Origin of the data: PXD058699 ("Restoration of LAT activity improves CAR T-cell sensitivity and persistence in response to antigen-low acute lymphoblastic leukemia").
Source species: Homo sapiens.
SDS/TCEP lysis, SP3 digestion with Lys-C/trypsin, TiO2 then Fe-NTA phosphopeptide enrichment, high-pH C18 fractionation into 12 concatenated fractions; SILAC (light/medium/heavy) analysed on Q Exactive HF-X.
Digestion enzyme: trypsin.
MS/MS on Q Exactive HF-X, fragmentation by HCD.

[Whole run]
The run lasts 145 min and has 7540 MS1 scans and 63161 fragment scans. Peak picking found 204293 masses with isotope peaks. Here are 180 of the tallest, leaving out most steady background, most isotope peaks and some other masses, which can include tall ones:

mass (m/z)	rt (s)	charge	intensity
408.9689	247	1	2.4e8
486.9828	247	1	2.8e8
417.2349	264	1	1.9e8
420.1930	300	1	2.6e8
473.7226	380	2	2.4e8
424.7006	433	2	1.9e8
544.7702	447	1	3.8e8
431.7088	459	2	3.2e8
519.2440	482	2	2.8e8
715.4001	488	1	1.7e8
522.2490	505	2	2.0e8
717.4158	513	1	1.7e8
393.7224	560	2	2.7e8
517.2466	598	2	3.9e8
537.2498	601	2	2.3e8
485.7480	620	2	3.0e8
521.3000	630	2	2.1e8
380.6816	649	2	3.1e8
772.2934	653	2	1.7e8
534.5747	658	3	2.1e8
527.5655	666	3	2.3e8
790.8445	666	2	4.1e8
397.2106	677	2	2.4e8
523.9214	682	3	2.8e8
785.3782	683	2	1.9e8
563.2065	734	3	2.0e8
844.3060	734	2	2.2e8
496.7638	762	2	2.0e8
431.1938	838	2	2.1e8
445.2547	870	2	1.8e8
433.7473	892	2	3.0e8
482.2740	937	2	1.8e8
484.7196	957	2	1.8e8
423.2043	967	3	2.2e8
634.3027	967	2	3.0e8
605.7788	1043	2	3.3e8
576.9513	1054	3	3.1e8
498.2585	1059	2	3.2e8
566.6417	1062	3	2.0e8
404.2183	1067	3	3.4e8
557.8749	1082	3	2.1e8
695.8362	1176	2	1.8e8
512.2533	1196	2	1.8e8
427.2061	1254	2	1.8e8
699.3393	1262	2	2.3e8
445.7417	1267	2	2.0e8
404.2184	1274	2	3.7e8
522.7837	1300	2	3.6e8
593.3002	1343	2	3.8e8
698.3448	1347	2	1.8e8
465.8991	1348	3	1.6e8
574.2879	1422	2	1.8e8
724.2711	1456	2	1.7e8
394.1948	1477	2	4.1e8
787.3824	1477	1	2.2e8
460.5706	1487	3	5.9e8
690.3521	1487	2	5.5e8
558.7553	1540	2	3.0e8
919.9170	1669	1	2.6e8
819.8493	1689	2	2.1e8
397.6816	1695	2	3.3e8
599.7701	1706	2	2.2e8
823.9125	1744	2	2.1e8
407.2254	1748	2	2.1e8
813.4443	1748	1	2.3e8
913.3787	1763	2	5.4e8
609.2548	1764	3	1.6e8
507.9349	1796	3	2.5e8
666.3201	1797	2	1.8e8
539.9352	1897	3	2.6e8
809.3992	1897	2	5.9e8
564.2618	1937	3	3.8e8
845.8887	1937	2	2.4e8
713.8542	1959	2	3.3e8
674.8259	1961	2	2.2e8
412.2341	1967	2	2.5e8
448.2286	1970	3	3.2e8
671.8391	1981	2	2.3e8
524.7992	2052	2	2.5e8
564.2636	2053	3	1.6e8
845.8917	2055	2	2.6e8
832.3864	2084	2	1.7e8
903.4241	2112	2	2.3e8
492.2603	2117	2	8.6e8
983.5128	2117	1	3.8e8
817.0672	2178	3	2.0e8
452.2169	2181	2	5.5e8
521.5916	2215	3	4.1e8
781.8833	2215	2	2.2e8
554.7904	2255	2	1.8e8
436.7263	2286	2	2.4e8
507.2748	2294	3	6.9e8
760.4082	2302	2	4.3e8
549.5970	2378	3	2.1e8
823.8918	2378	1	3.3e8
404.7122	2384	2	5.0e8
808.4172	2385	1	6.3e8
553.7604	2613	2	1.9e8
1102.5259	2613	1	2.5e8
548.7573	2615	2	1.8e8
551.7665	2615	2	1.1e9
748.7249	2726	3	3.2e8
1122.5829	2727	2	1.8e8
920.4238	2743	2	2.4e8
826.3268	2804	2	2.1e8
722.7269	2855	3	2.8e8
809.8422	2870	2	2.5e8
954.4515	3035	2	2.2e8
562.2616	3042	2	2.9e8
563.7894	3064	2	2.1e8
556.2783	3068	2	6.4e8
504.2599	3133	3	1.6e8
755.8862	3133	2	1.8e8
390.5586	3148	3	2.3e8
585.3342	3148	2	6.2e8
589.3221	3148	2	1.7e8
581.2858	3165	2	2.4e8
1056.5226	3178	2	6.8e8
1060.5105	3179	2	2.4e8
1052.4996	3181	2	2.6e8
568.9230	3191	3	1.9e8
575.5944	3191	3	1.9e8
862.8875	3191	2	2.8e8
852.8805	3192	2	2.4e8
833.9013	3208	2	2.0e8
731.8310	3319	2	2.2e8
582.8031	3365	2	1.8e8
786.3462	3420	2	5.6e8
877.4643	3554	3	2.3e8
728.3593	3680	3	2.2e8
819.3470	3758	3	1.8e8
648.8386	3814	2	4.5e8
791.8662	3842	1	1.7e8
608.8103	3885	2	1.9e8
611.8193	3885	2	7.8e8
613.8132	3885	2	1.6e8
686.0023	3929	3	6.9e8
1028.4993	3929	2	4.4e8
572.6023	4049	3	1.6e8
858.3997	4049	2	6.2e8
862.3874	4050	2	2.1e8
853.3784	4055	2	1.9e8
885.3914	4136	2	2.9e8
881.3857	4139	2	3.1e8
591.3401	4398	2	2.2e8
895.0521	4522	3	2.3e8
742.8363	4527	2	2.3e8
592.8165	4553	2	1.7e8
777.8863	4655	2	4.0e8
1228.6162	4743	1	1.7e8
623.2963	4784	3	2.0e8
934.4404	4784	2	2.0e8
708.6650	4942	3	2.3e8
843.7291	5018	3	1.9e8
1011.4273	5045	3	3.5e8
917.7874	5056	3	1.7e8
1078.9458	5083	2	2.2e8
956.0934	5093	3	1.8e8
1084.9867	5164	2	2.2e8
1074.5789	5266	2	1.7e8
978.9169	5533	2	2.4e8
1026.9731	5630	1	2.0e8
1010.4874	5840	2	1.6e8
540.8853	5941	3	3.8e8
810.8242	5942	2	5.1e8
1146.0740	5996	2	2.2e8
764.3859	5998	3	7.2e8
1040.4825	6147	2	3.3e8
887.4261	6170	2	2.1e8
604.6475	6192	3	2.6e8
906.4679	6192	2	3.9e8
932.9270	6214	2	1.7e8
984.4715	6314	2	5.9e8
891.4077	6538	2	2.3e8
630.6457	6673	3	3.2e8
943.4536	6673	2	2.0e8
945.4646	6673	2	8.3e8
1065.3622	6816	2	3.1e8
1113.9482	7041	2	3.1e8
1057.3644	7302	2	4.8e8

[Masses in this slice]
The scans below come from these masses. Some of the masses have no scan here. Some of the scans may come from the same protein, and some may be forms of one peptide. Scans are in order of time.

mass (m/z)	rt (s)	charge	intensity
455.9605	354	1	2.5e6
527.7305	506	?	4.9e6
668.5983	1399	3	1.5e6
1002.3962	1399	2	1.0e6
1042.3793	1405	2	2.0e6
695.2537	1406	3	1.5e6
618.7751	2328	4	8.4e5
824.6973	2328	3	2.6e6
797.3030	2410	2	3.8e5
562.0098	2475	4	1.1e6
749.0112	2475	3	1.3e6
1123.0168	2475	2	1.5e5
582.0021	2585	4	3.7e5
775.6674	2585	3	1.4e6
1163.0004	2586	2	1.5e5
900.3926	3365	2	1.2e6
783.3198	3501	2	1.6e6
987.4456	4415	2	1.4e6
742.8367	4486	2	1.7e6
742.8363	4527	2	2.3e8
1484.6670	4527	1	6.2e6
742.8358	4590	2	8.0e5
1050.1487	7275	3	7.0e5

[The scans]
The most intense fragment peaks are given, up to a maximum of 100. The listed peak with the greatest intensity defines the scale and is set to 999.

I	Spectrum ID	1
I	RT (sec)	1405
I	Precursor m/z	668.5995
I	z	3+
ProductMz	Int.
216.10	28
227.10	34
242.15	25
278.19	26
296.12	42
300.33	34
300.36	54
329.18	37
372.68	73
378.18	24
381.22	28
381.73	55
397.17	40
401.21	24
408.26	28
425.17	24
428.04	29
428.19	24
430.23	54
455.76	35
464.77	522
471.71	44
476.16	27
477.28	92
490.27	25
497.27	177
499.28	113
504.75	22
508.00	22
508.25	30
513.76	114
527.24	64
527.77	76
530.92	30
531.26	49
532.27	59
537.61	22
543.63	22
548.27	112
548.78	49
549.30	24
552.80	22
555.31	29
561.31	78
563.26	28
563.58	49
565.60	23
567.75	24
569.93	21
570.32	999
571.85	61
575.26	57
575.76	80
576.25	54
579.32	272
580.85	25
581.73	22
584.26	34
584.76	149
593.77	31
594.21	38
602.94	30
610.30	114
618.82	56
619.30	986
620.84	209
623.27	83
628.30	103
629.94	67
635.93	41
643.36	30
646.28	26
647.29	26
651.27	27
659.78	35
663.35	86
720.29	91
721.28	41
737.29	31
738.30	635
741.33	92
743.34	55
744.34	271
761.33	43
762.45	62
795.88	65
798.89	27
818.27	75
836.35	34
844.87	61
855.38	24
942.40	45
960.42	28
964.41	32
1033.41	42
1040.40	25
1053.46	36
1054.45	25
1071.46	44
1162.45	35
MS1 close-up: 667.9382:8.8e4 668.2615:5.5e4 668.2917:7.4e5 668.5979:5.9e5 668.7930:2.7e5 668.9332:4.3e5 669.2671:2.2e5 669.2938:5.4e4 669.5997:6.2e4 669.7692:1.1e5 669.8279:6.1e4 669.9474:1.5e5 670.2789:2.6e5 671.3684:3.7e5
Fragment annotation:
y4 532.27
y5 647.29
y6 744.34
y6^2+ 372.68
y8 1040.40
b4 508.25
b5 623.27
b6 738.30
b8 964.41
y7-18 855.38
y7-18^2+ 428.19
y8-98 942.40
y8-98^2+ 471.71
y9-98 1071.46
y10-98^2+ 584.76
b6-18 720.29
b6-17 721.28
b9-98 1033.41
b10-98 1162.45
b10-98^2+ 581.73
precursor-98^3+ 635.93
internal PDDHE 594.21
Interpretation: R(+6)ESEDDPES(ph)EPDDHEK(+4), 99%
Protein: Intron Large complex component GCFC2 (GCFC2, P16383)

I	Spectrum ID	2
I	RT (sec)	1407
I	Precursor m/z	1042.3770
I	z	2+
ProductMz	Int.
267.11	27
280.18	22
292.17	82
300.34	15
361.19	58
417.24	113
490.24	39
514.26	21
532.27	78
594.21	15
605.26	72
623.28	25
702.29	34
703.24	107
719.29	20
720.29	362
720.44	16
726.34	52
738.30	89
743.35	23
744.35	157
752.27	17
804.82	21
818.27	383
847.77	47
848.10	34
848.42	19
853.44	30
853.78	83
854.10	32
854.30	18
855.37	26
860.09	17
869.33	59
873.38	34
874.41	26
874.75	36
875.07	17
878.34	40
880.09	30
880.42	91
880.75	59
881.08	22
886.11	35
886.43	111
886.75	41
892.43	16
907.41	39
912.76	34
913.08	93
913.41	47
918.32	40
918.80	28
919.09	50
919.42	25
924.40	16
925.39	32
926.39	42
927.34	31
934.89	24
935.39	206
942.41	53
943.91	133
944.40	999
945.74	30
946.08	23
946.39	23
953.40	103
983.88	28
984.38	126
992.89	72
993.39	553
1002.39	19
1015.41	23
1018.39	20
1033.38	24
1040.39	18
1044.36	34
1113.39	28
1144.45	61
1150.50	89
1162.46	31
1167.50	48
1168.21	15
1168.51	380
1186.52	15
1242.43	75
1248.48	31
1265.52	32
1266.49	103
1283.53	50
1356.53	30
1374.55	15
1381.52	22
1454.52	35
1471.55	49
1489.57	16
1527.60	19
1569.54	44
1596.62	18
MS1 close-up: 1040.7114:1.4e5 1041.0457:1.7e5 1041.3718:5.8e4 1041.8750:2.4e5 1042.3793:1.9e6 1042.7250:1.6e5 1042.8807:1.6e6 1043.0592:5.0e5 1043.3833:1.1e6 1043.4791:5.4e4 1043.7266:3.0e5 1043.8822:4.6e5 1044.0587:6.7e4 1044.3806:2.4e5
Compared with scan 1, the neutral mass is about 79.96 Da heavier. The peaks in common include scan 1's y4, y6 and y8. Shifted by that mass: scan 1's b5 to 703.24, b6 to 818.27, b8 to 1044.36.
Fragment annotation:
y2 280.18
y3 417.24
y4 532.27
y6 744.35
y8 1040.39
y10 1266.49
y11 1381.52
b2 292.17
b5 703.24
b6 818.27
b8 1044.36
y4-18 514.26
y6-18 726.34
y8-98 942.41
y10-98 1168.51
y10-18 1248.48
y11-98 1283.53
y13-98 1527.60
b3-98 361.19
b4-98 490.24
b5-98 605.26
b6-98 720.29
b8-98 946.39
b9-98 1113.39
b10-98 1242.43
b12-98 1454.52
b13-98 1569.54
b15-98^2+ 918.32
precursor-98^2+ 993.39
precursor-18^2+ 1033.38
internal HE 267.11
internal PDDHE 594.21
Interpretation: R(+6)ES(ph)EDDPES(ph)EPDDHEK(+4), 99%
Protein: Intron Large complex component GCFC2 (GCFC2, P16383)

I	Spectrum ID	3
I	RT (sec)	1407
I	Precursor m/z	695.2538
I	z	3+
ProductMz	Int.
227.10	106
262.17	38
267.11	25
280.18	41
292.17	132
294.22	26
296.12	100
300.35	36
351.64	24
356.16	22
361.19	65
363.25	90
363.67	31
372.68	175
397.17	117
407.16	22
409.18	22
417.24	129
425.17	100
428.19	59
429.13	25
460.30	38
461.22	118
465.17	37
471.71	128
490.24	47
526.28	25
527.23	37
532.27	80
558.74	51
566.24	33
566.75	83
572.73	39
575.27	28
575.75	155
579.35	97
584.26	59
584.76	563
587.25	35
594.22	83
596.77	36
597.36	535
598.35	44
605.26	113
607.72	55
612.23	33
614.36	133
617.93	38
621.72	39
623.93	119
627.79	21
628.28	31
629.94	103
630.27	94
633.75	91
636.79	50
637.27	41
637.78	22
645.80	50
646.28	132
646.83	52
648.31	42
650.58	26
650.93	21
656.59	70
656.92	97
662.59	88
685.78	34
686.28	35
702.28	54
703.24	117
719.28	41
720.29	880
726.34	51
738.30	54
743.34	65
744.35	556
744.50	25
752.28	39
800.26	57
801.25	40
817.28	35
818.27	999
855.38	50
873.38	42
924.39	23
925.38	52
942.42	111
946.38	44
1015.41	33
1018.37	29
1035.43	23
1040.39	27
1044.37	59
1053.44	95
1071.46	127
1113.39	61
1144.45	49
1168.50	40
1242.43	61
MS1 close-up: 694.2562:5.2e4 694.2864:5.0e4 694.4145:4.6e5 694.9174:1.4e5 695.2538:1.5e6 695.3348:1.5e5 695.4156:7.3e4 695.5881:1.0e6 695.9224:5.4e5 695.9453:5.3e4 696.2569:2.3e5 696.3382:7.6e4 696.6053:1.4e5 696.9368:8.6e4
Same neutral mass as scan 2, at another charge and at about the same time. The peaks in common include that scan's b5, b6, b8, y2, y3, y4, y6 and y8.
Fragment annotation:
y2 280.18
y3 417.24
y4 532.27
y6 744.35
y6^2+ 372.68
y7 873.38
y8 1040.39
y10^2+ 633.75
b2 292.17
b5 703.24
b6 818.27
b8 1044.37
y2-18 262.17
y5-17 630.27
y6-18 726.34
y6-18^2+ 363.67
y7-18 855.38
y7-18^2+ 428.19
y8-98 942.42
y8-98^2+ 471.71
y9-98 1071.46
y10-98 1168.50
y10-98^2+ 584.76
b3-98 361.19
b4-98 490.24
b5-98 605.26
b6-98 720.29
b6-18 800.26
b6-17 801.25
b7-98^2+ 409.18
b8-98 946.38
b9-98 1113.39
b10-98 1242.43
b10-98^2+ 621.72
precursor-98^3+ 662.59
internal PE 227.10
internal HE 267.11
internal PDDH 465.17
internal PDDHE 594.22
Interpretation: R(+6)ES(ph)EDDPES(ph)EPDDHEK(+4), 99%
Protein: Intron Large complex component GCFC2 (GCFC2, P16383)

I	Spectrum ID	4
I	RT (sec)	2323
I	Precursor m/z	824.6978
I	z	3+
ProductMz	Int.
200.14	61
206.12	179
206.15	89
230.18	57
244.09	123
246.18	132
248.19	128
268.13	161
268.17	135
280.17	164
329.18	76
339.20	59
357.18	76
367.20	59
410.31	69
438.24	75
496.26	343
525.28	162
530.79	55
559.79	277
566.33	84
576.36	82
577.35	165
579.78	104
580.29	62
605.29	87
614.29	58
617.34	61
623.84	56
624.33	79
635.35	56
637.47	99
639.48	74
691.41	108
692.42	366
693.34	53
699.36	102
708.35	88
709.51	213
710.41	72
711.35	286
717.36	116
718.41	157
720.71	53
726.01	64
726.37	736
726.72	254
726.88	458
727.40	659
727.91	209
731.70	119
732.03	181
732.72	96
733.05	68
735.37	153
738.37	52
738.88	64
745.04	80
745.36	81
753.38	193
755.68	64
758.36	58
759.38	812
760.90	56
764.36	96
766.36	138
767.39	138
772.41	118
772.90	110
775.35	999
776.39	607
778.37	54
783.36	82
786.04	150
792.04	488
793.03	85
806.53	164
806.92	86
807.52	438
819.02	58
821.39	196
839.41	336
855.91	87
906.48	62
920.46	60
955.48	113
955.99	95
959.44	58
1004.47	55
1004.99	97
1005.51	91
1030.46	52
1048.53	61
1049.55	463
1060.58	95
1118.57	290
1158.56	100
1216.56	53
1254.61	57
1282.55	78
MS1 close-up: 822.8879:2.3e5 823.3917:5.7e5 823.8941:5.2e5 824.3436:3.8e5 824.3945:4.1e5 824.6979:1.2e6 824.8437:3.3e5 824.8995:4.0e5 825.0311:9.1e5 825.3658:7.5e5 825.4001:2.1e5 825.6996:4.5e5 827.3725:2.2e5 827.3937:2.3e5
Fragment annotation:
y4 496.26
y5 624.33
y6 711.35
y7 839.41
y9 1049.55
y9^2+ 525.28
y10 1216.56
y12^2+ 708.35
y14^2+ 821.39
y17^2+ 1004.47
y6-18 693.34
y10-98 1118.57
y10-98^2+ 559.79
y11-98^2+ 623.84
y13-17^2+ 764.36
y14-98^2+ 772.41
y15-98^2+ 855.91
y17-98^2+ 955.48
y19-98^2+ 1048.53
b3-98 268.13
b4-98 367.20
b5-98 438.24
b6-98 566.33
b9-98 959.44
b10-98 1030.46
b11-98 1158.56
b11-98^2+ 579.78
precursor-98^3+ 792.04
precursor-17^3+ 819.02
internal EAK 329.18
internal PLQ 339.20
Interpretation: T(ph)PSVAKS(ph)PEAKS(ph)PLQSQPHSR, 90% or TPS(ph)VAKS(ph)PEAKS(ph)PLQSQPHSR, 5%
Protein: Ena/VASP-like protein (EVL, Q9UI08)

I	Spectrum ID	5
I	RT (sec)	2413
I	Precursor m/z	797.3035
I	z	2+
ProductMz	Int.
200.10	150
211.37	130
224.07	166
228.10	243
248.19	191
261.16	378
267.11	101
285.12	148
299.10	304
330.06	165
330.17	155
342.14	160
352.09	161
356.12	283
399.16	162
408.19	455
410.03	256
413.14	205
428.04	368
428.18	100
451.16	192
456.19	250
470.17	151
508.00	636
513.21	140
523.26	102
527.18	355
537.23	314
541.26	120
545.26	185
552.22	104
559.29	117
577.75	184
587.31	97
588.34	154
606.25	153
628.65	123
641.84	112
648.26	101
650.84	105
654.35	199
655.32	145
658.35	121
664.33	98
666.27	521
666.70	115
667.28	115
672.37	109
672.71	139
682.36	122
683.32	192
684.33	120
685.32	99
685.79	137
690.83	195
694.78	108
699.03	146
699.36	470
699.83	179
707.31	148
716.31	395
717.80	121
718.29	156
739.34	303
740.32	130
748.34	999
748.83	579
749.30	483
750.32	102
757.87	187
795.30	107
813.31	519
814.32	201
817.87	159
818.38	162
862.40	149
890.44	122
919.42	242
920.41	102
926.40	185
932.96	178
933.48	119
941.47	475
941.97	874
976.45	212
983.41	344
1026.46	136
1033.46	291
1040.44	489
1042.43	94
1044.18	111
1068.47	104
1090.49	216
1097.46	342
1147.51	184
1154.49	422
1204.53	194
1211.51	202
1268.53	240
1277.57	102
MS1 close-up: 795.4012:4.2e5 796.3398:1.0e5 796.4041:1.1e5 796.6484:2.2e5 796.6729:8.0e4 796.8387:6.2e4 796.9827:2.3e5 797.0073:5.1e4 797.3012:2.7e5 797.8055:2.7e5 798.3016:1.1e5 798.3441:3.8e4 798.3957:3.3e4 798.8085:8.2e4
Fragment annotation:
y2 261.16
y3 408.19
y4 537.23
y5 666.27
y6 813.31
y7 926.40
y8 983.41
y9 1040.44
y10 1097.46
y11 1154.49
y11^2+ 577.75
y12 1211.51
y12^2+ 606.25
y13 1268.53
y5-18 648.26
y6-18 795.30
y7-64 862.40
y8-64 919.42
y9-64 976.45
y10-64 1033.46
y11-64 1090.49
y12-64 1147.51
y13-64 1204.53
b3-98 228.10
b4-98 285.12
b5-98 342.14
b6-98 399.16
b7-98 456.19
b8-98 513.21
b10-98 683.32
Interpretation: AS(ph)SGGGGGGLM(ox)EEM(ox)NK, 75% or ASS(ph)GGGGGGLM(ox)EEM(ox)NK, 20%
Protein: Ena/VASP-like protein (EVL, Q9UI08)

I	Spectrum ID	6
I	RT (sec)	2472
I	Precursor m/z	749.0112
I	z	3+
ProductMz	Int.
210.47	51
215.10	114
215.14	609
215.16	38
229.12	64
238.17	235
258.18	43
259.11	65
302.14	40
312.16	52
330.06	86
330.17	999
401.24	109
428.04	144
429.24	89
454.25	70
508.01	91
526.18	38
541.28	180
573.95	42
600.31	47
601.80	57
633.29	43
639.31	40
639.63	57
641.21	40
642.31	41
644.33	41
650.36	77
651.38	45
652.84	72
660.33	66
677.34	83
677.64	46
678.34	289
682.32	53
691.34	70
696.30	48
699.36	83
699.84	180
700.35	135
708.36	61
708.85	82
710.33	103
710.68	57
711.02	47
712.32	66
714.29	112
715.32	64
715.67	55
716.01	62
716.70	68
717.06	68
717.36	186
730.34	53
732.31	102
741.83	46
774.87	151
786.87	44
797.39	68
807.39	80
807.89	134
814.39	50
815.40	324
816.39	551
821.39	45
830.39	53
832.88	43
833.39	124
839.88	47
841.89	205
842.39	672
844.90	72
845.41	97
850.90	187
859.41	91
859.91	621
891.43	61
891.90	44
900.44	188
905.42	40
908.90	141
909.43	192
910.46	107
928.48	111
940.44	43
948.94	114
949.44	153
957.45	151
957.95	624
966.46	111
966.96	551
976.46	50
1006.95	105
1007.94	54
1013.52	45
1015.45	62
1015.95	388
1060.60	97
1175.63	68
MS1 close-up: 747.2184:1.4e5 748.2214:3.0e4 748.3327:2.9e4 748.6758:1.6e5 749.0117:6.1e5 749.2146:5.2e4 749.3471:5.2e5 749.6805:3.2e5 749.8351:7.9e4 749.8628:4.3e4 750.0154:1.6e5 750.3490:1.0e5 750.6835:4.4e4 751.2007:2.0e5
Fragment annotation:
y2 238.17
y4 454.25
y5 541.28
y6 678.34
y7 815.40
y8 928.48
y9 1060.60
y10 1175.63
y11^2+ 652.84
y12^2+ 717.36
y13^2+ 774.87
y15^2+ 908.90
y17^2+ 1015.95
b2 215.14
b3 330.17
b4 429.24
y6-18 660.33
y7-18 797.39
y11-17^2+ 644.33
y12-18^2+ 708.36
y12-17^2+ 708.85
y14-98^2+ 816.39
y15-98^2+ 859.91
y17-98^2+ 966.96
b3-18 312.16
a4 401.24
internal DV 215.10
internal LD 229.12
internal DVS 302.14
Interpretation: TLDVST(ph)DEEDK(+4)IHHSSESK(+4), 85% or TLDVS(ph)TDEEDK(+4)IHHSSESK(+4), 10%
Protein: Intron Large complex component GCFC2 (GCFC2, P16383)

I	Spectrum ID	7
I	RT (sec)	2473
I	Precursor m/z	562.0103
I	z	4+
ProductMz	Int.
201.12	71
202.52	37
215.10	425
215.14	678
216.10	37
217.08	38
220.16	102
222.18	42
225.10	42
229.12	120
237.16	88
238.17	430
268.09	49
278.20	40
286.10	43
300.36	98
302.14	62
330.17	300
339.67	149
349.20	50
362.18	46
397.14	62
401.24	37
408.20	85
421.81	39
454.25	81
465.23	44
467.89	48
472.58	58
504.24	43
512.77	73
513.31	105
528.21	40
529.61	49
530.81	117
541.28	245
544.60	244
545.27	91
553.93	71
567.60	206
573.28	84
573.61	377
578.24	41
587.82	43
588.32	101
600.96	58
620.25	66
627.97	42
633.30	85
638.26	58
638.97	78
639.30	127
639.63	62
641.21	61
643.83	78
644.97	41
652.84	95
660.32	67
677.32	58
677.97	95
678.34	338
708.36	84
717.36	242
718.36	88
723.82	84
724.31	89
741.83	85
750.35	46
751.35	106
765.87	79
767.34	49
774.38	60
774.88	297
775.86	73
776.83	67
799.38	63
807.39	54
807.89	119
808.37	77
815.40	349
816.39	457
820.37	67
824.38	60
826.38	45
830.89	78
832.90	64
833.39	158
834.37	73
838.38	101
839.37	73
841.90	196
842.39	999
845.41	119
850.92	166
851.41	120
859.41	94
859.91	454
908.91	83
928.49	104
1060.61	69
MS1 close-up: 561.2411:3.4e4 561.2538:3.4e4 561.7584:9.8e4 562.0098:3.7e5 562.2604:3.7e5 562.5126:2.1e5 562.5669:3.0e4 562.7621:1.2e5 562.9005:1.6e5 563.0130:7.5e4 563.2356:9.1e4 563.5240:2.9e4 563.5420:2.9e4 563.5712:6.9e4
Same neutral mass as scan 6, at another charge and at about the same time. The peaks in common include that scan's y6, y7, y8, y9, y11^2+, y12^2+, y13^2+ and y15^2+.
Fragment annotation:
y2 238.17
y4 454.25
y5 541.28
y6 678.34
y6^2+ 339.67
y7 815.40
y7^2+ 408.20
y8 928.49
y9 1060.61
y9^2+ 530.81
y10^2+ 588.32
y11^2+ 652.84
y12^2+ 717.36
y13^2+ 774.88
y15^2+ 908.91
b2 215.14
b3 330.17
y2-18 220.16
y3-18 349.20
y6-18 660.32
y11-18^2+ 643.83
y12-18^2+ 708.36
y13-18^2+ 765.87
y14-98^2+ 816.39
y15-98^2+ 859.91
internal LD-28 201.12
internal DV 215.10
internal SE 217.08
internal HS 225.10
internal LD 229.12
internal DVS 302.14
Interpretation: TLDVST(ph)DEEDK(+4)IHHSSESK(+4), 75% or TLDVS(ph)TDEEDK(+4)IHHSSESK(+4), 25%
Protein: Intron Large complex component GCFC2 (GCFC2, P16383)

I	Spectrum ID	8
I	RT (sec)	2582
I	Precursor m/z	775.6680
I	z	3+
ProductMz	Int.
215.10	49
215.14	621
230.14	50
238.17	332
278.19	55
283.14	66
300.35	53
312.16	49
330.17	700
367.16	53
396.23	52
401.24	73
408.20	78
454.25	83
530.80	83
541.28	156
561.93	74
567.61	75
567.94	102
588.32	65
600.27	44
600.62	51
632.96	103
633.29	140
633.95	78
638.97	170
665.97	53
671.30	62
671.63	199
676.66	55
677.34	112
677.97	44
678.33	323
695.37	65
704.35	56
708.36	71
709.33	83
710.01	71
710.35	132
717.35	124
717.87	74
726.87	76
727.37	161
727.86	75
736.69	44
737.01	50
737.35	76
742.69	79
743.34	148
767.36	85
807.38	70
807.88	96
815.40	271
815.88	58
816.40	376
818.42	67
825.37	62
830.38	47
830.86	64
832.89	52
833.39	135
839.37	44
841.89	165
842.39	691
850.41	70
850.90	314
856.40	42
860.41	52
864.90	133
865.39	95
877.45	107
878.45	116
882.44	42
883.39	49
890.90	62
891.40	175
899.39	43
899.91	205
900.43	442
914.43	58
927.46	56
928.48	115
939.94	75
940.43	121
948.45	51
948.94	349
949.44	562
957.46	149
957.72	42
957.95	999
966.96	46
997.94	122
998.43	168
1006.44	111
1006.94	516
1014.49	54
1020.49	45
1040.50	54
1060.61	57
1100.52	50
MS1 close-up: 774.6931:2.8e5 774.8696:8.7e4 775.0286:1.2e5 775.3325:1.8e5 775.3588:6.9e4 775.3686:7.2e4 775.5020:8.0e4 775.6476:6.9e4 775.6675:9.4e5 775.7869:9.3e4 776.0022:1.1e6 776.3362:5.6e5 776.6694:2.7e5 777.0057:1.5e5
Against scan 6, this peptide measures about 79.97 Da heavier. Recurring here: scan 6's y2, y4, y5, y6, y7, y8, y9 and y12^2+.
Fragment annotation:
y2 238.17
y4 454.25
y5 541.28
y6 678.33
y7 815.40
y7^2+ 408.20
y8 928.48
y9 1060.61
y9^2+ 530.80
y10^2+ 588.32
y12^2+ 717.35
y14^2+ 865.39
y16^2+ 998.43
b2 215.14
b3 330.17
y12-18^2+ 708.36
y14-98^2+ 816.40
y15-98^2+ 899.91
y16-98^2+ 949.44
y17-98^2+ 1006.94
b3-18 312.16
Interpretation: TLDVS(ph)T(ph)DEEDK(+4)IHHSSESK(+4), 99%
Protein: Intron Large complex component GCFC2 (GCFC2, P16383)

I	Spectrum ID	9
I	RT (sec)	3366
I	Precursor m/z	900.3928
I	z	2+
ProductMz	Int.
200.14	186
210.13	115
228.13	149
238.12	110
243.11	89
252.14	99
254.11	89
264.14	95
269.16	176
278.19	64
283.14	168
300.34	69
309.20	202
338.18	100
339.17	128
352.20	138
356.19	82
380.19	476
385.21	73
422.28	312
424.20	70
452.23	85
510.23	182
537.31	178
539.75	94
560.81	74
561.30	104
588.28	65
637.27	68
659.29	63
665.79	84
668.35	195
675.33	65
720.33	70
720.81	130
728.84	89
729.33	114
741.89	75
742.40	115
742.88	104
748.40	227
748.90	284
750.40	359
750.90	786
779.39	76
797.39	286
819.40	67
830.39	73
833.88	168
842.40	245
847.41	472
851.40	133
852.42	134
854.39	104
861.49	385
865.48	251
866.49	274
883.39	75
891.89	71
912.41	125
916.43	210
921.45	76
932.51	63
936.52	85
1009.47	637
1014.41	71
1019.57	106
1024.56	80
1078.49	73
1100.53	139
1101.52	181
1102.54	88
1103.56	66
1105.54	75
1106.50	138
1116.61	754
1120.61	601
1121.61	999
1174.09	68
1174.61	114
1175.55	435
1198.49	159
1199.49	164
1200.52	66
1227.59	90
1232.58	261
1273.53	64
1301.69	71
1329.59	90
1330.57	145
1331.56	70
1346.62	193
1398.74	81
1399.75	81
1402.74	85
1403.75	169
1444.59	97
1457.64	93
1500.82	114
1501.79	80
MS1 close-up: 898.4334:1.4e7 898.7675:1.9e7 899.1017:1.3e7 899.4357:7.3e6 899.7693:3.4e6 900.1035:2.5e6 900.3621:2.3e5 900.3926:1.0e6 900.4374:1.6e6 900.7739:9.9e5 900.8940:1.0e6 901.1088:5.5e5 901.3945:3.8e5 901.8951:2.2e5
Fragment annotation:
y2 309.20
y3 422.28
y4 537.31
y5 668.35
y6 797.39
y8 1009.47
y10 1273.53
y10^2+ 637.27
y12 1444.59
b2 228.13
b3 356.19
y6-18 779.39
y9-98 1078.49
y9-98^2+ 539.75
y10-98 1175.55
y10-98^2+ 588.28
y11-98 1232.58
y12-98 1346.62
b2-18 210.13
b3-18 338.18
b3-17 339.17
b4-18 452.23
b5-17 510.23
a2 200.14
precursor-98^2+ 851.40
precursor-17^2+ 891.89
Interpretation: QVQNGPS(ph)PDEMDIQR(+6), 99%
Protein: Ena/VASP-like protein (EVL, Q9UI08)

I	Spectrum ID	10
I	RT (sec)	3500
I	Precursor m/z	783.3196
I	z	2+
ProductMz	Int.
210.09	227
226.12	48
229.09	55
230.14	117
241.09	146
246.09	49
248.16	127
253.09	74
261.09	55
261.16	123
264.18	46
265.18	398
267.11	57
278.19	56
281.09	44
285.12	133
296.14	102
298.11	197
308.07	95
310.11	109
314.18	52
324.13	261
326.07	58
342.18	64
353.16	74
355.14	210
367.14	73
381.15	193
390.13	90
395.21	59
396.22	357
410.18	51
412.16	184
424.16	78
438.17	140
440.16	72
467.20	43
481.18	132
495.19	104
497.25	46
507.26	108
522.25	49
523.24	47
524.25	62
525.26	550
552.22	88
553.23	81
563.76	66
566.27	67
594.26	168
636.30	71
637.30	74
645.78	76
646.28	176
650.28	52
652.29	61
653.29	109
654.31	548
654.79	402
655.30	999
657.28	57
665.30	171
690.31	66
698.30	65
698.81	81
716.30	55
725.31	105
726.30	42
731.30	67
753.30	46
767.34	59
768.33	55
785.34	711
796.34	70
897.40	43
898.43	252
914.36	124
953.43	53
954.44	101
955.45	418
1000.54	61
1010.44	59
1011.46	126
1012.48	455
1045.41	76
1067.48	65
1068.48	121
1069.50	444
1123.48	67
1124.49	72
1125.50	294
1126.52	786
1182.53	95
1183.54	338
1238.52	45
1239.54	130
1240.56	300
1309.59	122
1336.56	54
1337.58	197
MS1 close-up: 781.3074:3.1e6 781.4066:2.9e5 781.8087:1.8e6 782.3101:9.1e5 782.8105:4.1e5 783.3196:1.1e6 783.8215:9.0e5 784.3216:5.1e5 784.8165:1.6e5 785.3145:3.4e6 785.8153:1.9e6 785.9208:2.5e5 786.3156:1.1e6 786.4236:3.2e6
Fragment annotation:
y2 265.18
y3 396.22
y4 525.26
y5 654.31
y6 785.34
y7 898.43
y8 955.45
y9 1012.48
y10 1069.50
y11 1126.52
y11^2+ 563.76
y12 1183.54
y13 1240.56
b3 326.07
y2-17 248.16
y4-18 507.26
y5-18 636.30
y6-18 767.34
y14-98 1309.59
y14-98^2+ 655.30
y15-98^2+ 698.81
b3-18 308.07
b4-98 285.12
internal GGGG 229.09
internal MN 246.09
internal ME 261.09
internal MEE 390.13
Interpretation: ASS(ph)GGGGGGLMEEMNK(+4), 90% or AS(ph)SGGGGGGLMEEMNK(+4), 10%
Protein: Ena/VASP-like protein (EVL, Q9UI08)

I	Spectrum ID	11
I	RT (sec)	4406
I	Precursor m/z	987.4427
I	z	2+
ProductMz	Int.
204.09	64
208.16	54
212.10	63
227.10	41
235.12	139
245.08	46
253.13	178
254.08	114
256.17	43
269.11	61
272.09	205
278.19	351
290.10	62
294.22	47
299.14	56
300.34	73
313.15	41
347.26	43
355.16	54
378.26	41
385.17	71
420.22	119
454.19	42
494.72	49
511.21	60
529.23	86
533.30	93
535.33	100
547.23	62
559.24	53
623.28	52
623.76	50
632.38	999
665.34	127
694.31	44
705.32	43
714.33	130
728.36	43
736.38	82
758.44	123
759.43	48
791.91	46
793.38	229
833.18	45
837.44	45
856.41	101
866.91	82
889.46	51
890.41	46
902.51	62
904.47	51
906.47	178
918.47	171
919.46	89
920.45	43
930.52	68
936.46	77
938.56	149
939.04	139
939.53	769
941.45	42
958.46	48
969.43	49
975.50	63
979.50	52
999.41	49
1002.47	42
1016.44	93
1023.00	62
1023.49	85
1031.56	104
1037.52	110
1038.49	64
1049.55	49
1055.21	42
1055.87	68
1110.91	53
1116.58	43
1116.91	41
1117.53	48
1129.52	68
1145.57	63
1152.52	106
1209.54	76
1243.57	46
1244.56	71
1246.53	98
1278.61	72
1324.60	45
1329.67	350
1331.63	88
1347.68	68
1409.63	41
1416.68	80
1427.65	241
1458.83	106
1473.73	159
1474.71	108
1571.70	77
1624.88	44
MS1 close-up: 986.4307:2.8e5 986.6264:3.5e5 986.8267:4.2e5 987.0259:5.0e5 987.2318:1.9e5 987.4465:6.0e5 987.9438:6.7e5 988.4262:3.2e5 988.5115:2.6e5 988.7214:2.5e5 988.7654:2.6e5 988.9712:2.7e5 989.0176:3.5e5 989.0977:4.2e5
Fragment annotation: no assignments
Interpretation: no confident match

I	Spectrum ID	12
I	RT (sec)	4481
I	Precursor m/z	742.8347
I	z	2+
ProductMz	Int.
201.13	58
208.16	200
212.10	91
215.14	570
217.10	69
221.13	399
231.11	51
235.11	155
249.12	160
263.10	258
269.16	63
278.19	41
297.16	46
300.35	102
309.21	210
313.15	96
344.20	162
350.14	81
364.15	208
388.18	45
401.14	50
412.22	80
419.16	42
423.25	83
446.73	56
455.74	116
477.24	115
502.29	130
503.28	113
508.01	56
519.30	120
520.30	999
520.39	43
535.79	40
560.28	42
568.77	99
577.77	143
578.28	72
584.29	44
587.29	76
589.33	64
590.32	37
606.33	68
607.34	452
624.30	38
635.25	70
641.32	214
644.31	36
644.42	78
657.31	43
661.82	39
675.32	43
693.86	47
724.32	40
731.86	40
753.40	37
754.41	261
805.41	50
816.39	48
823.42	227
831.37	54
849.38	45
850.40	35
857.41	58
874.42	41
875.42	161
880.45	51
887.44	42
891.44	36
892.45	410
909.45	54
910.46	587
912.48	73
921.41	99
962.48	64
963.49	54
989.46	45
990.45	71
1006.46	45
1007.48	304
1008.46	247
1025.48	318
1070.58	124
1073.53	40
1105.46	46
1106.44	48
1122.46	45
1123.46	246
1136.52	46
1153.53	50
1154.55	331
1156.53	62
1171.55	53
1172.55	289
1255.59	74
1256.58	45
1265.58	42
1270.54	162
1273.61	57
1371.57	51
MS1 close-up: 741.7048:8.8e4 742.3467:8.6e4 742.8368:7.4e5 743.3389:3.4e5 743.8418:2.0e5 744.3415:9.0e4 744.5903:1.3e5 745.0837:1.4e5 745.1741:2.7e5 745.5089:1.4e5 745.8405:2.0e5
Fragment annotation:
y2 208.16
y3 309.21
y4 423.25
y5 520.30
y6 607.34
y7 754.41
y8 921.41
y10 1123.46
y11 1270.54
b2 215.14
b4 477.24
y5-18 502.29
y5-17 503.28
y6-18 589.33
y8-98 823.42
y8-98^2+ 412.22
y9-98 910.46
y9-98^2+ 455.74
y10-98 1025.48
y10-18 1105.46
y10-17 1106.44
y11-98 1172.55
y12-98 1273.61
b3-18 344.20
internal PN 212.10
internal FS-18 217.10
internal TF-28 221.13
internal TF-18 231.11
internal FS 235.11
internal TF 249.12
internal FD 263.10
internal PNT 313.15
internal FDS 350.14
internal TFD 364.15
Interpretation: LTFDSS(ph)FSPNTGK(+4), 99%
Protein: Non-selective voltage-gated ion channel VDAC1 (VDAC1, P21796)

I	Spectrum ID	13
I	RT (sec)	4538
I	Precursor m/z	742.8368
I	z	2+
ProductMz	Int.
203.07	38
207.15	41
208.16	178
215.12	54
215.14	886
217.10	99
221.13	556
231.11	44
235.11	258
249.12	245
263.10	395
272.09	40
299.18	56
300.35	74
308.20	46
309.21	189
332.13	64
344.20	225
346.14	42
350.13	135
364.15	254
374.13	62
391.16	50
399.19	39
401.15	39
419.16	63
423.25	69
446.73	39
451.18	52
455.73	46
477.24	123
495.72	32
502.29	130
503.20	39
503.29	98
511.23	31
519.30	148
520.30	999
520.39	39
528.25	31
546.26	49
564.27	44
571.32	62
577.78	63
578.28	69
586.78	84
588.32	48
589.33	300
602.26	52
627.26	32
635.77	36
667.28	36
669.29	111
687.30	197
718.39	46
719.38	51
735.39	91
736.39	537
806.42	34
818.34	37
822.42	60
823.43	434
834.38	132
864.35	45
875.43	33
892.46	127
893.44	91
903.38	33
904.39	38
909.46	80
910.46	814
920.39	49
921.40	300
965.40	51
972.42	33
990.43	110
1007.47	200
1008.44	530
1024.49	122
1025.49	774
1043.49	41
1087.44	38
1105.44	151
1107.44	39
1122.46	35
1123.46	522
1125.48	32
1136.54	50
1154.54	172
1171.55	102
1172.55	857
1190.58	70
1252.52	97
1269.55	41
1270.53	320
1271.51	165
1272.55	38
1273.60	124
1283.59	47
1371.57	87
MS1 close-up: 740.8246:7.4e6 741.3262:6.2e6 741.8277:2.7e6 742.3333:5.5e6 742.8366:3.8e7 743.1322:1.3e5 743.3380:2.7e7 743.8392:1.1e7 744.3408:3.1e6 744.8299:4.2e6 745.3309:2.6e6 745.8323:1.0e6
Same precursor as scan 12. A modification may sit on another residue here, which would move the fragments between the two sites. Recurring here: scan 12's b4, y2, y3, y4, y5, y8, y10 and y11.
Fragment annotation:
y2 208.16
y3 309.21
y4 423.25
y5 520.30
y6 687.30
y7 834.38
y8 921.40
y9 1008.44
y10 1123.46
y11 1270.53
y11^2+ 635.77
y12 1371.57
b2 215.14
b4 477.24
b5 564.27
y5-18 502.29
y6-98 589.33
y6-18 669.29
y7-98 736.39
y8-98 823.43
y8-18 903.38
y8-17 904.39
y9-98 910.46
y9-18 990.43
y9-98^2+ 455.73
y9-18^2+ 495.72
y10-98 1025.49
y10-18 1105.44
y11-98 1172.55
y11-18 1252.52
y11-98^2+ 586.78
y11-17^2+ 627.26
y12-98 1273.60
b3-18 344.20
b5-18 546.26
internal DS 203.07
internal SF-18 217.10
internal TF-28 221.13
internal TF-18 231.11
internal SF 235.11
internal TF 249.12
internal FD 263.10
internal FDS-18 332.13
internal TFD-18 346.14
internal FDS 350.13
internal TFD 364.15
internal TFDS 451.18
Interpretation: LTFDSSFS(ph)PNTGK(+4), 99%
Protein: Non-selective voltage-gated ion channel VDAC1 (VDAC1, P21796)

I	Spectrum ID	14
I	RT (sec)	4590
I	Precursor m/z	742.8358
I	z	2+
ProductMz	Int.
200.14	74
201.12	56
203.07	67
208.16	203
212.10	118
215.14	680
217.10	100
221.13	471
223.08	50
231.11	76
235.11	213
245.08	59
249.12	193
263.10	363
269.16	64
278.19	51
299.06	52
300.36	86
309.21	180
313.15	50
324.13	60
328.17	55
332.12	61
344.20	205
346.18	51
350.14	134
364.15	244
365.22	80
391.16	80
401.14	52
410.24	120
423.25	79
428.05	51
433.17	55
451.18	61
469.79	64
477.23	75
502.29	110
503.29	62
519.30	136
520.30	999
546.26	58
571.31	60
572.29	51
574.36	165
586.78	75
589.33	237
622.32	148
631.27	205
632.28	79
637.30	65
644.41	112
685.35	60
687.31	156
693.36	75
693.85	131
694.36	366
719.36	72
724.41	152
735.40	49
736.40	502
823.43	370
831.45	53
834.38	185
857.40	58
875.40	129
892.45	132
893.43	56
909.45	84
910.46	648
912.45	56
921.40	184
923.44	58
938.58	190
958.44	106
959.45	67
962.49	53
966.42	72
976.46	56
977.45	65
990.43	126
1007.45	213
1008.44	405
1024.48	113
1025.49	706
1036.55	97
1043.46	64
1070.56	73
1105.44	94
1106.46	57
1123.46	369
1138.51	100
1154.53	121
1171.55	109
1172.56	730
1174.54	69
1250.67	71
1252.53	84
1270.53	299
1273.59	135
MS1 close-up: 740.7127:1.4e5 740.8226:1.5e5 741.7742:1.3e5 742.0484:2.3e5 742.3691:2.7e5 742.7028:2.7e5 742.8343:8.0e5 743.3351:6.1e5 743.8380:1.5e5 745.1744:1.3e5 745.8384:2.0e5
The same precursor as scan 13. Shared peaks include scan 13's y4, y5, y6, y7, y8, y9, y10 and y11.
Fragment annotation:
y2 208.16
y3 309.21
y4 423.25
y5 520.30
y6 687.31
y7 834.38
y8 921.40
y9 1008.44
y10 1123.46
y11 1270.53
b2 215.14
b4 477.23
y5-18 502.29
y6-98 589.33
y7-98 736.40
y8-98 823.43
y9-98 910.46
y9-18 990.43
y10-98 1025.49
y10-18 1105.44
y11-98 1172.56
y11-18 1252.53
y11-98^2+ 586.78
y12-98 1273.59
y12-98^2+ 637.30
b3-18 344.20
b5-18 546.26
precursor-98^2+ 693.85
internal DS 203.07
internal PN 212.10
internal SF-18 217.10
internal TF-28 221.13
internal TF-18 231.11
internal SF 235.11
internal TF 249.12
internal FD 263.10
internal PNT 313.15
internal FDS-18 332.12
internal FDS 350.14
internal TFD 364.15
internal TFDS 451.18
Interpretation: LTFDSSFS(ph)PNTGK(+4), 99%
Protein: Non-selective voltage-gated ion channel VDAC1 (VDAC1, P21796)

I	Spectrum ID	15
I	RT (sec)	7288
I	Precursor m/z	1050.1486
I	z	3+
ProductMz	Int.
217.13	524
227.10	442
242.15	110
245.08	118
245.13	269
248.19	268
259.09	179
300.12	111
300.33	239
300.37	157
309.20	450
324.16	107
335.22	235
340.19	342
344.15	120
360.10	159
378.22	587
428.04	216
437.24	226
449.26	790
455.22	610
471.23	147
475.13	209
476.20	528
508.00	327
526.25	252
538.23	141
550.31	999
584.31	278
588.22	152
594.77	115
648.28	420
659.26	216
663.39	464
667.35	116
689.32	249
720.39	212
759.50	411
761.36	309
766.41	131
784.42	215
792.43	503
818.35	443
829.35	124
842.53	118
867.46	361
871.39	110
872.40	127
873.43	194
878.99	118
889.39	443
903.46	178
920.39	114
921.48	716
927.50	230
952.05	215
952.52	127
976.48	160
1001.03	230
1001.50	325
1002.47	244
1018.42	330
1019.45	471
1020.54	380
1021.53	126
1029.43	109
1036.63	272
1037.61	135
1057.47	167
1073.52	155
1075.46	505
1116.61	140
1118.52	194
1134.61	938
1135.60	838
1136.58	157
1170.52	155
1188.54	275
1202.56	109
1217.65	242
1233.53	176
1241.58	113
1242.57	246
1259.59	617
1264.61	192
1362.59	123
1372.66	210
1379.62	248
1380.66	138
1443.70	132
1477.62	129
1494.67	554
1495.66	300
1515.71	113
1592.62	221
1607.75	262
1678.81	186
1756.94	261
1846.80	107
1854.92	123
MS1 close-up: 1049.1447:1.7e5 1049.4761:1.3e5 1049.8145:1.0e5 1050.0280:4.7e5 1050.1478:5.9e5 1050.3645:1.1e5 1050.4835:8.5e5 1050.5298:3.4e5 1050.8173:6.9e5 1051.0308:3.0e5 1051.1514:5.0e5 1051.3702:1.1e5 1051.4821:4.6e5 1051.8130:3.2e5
Fragment annotation: no assignments
Interpretation: not identified

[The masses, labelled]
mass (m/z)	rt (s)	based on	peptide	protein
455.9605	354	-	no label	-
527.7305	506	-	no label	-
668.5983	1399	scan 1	R(+6)ESEDDPES(ph)EPDDHEK(+4)	GCFC2
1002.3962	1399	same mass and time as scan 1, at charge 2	R(+6)ESEDDPES(ph)EPDDHEK(+4)	GCFC2
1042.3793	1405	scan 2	R(+6)ES(ph)EDDPES(ph)EPDDHEK(+4)	GCFC2
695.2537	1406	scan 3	R(+6)ES(ph)EDDPES(ph)EPDDHEK(+4)	GCFC2
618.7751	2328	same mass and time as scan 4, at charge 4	T(ph)PSVAKS(ph)PEAKS(ph)PLQSQPHSR (site uncertain)	EVL
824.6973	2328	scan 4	T(ph)PSVAKS(ph)PEAKS(ph)PLQSQPHSR (site uncertain)	EVL
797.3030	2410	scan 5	AS(ph)SGGGGGGLM(ox)EEM(ox)NK (site uncertain)	EVL
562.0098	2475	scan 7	TLDVST(ph)DEEDK(+4)IHHSSESK(+4) (site uncertain)	GCFC2
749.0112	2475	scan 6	TLDVST(ph)DEEDK(+4)IHHSSESK(+4) (site uncertain)	GCFC2
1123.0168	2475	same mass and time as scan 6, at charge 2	TLDVST(ph)DEEDK(+4)IHHSSESK(+4) (site uncertain)	GCFC2
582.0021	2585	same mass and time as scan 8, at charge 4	TLDVS(ph)T(ph)DEEDK(+4)IHHSSESK(+4)	GCFC2
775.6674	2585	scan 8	TLDVS(ph)T(ph)DEEDK(+4)IHHSSESK(+4)	GCFC2
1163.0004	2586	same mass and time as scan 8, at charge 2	TLDVS(ph)T(ph)DEEDK(+4)IHHSSESK(+4)	GCFC2
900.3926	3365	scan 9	QVQNGPS(ph)PDEMDIQR(+6)	EVL
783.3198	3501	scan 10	ASS(ph)GGGGGGLMEEMNK(+4) (site uncertain)	EVL
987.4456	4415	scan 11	no label	-
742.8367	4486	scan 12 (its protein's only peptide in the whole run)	LTFDSS(ph)FSPNTGK(+4)	VDAC1 (rests on one peptide)
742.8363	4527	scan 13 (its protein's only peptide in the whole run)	LTFDSSFS(ph)PNTGK(+4)	VDAC1 (rests on one peptide)
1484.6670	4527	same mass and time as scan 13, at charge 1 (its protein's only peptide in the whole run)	LTFDSSFS(ph)PNTGK(+4)	VDAC1 (rests on one peptide)
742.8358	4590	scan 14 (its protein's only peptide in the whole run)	LTFDSSFS(ph)PNTGK(+4)	VDAC1 (rests on one peptide)
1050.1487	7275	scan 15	no label	-

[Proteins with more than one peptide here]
- Scans 1, 2, 3, 6, 7 and 8: 2 peptides of Intron Large complex component GCFC2 (GCFC2, P16383). These scans cover residues 92-110 and 172-187 of its 781 residues.
- Scans 4, 5, 9 and 10: 3 peptides of Ena/VASP-like protein (EVL, Q9UI08). These scans cover residues 124-138, 258-273 and 343-363 of its 416 residues.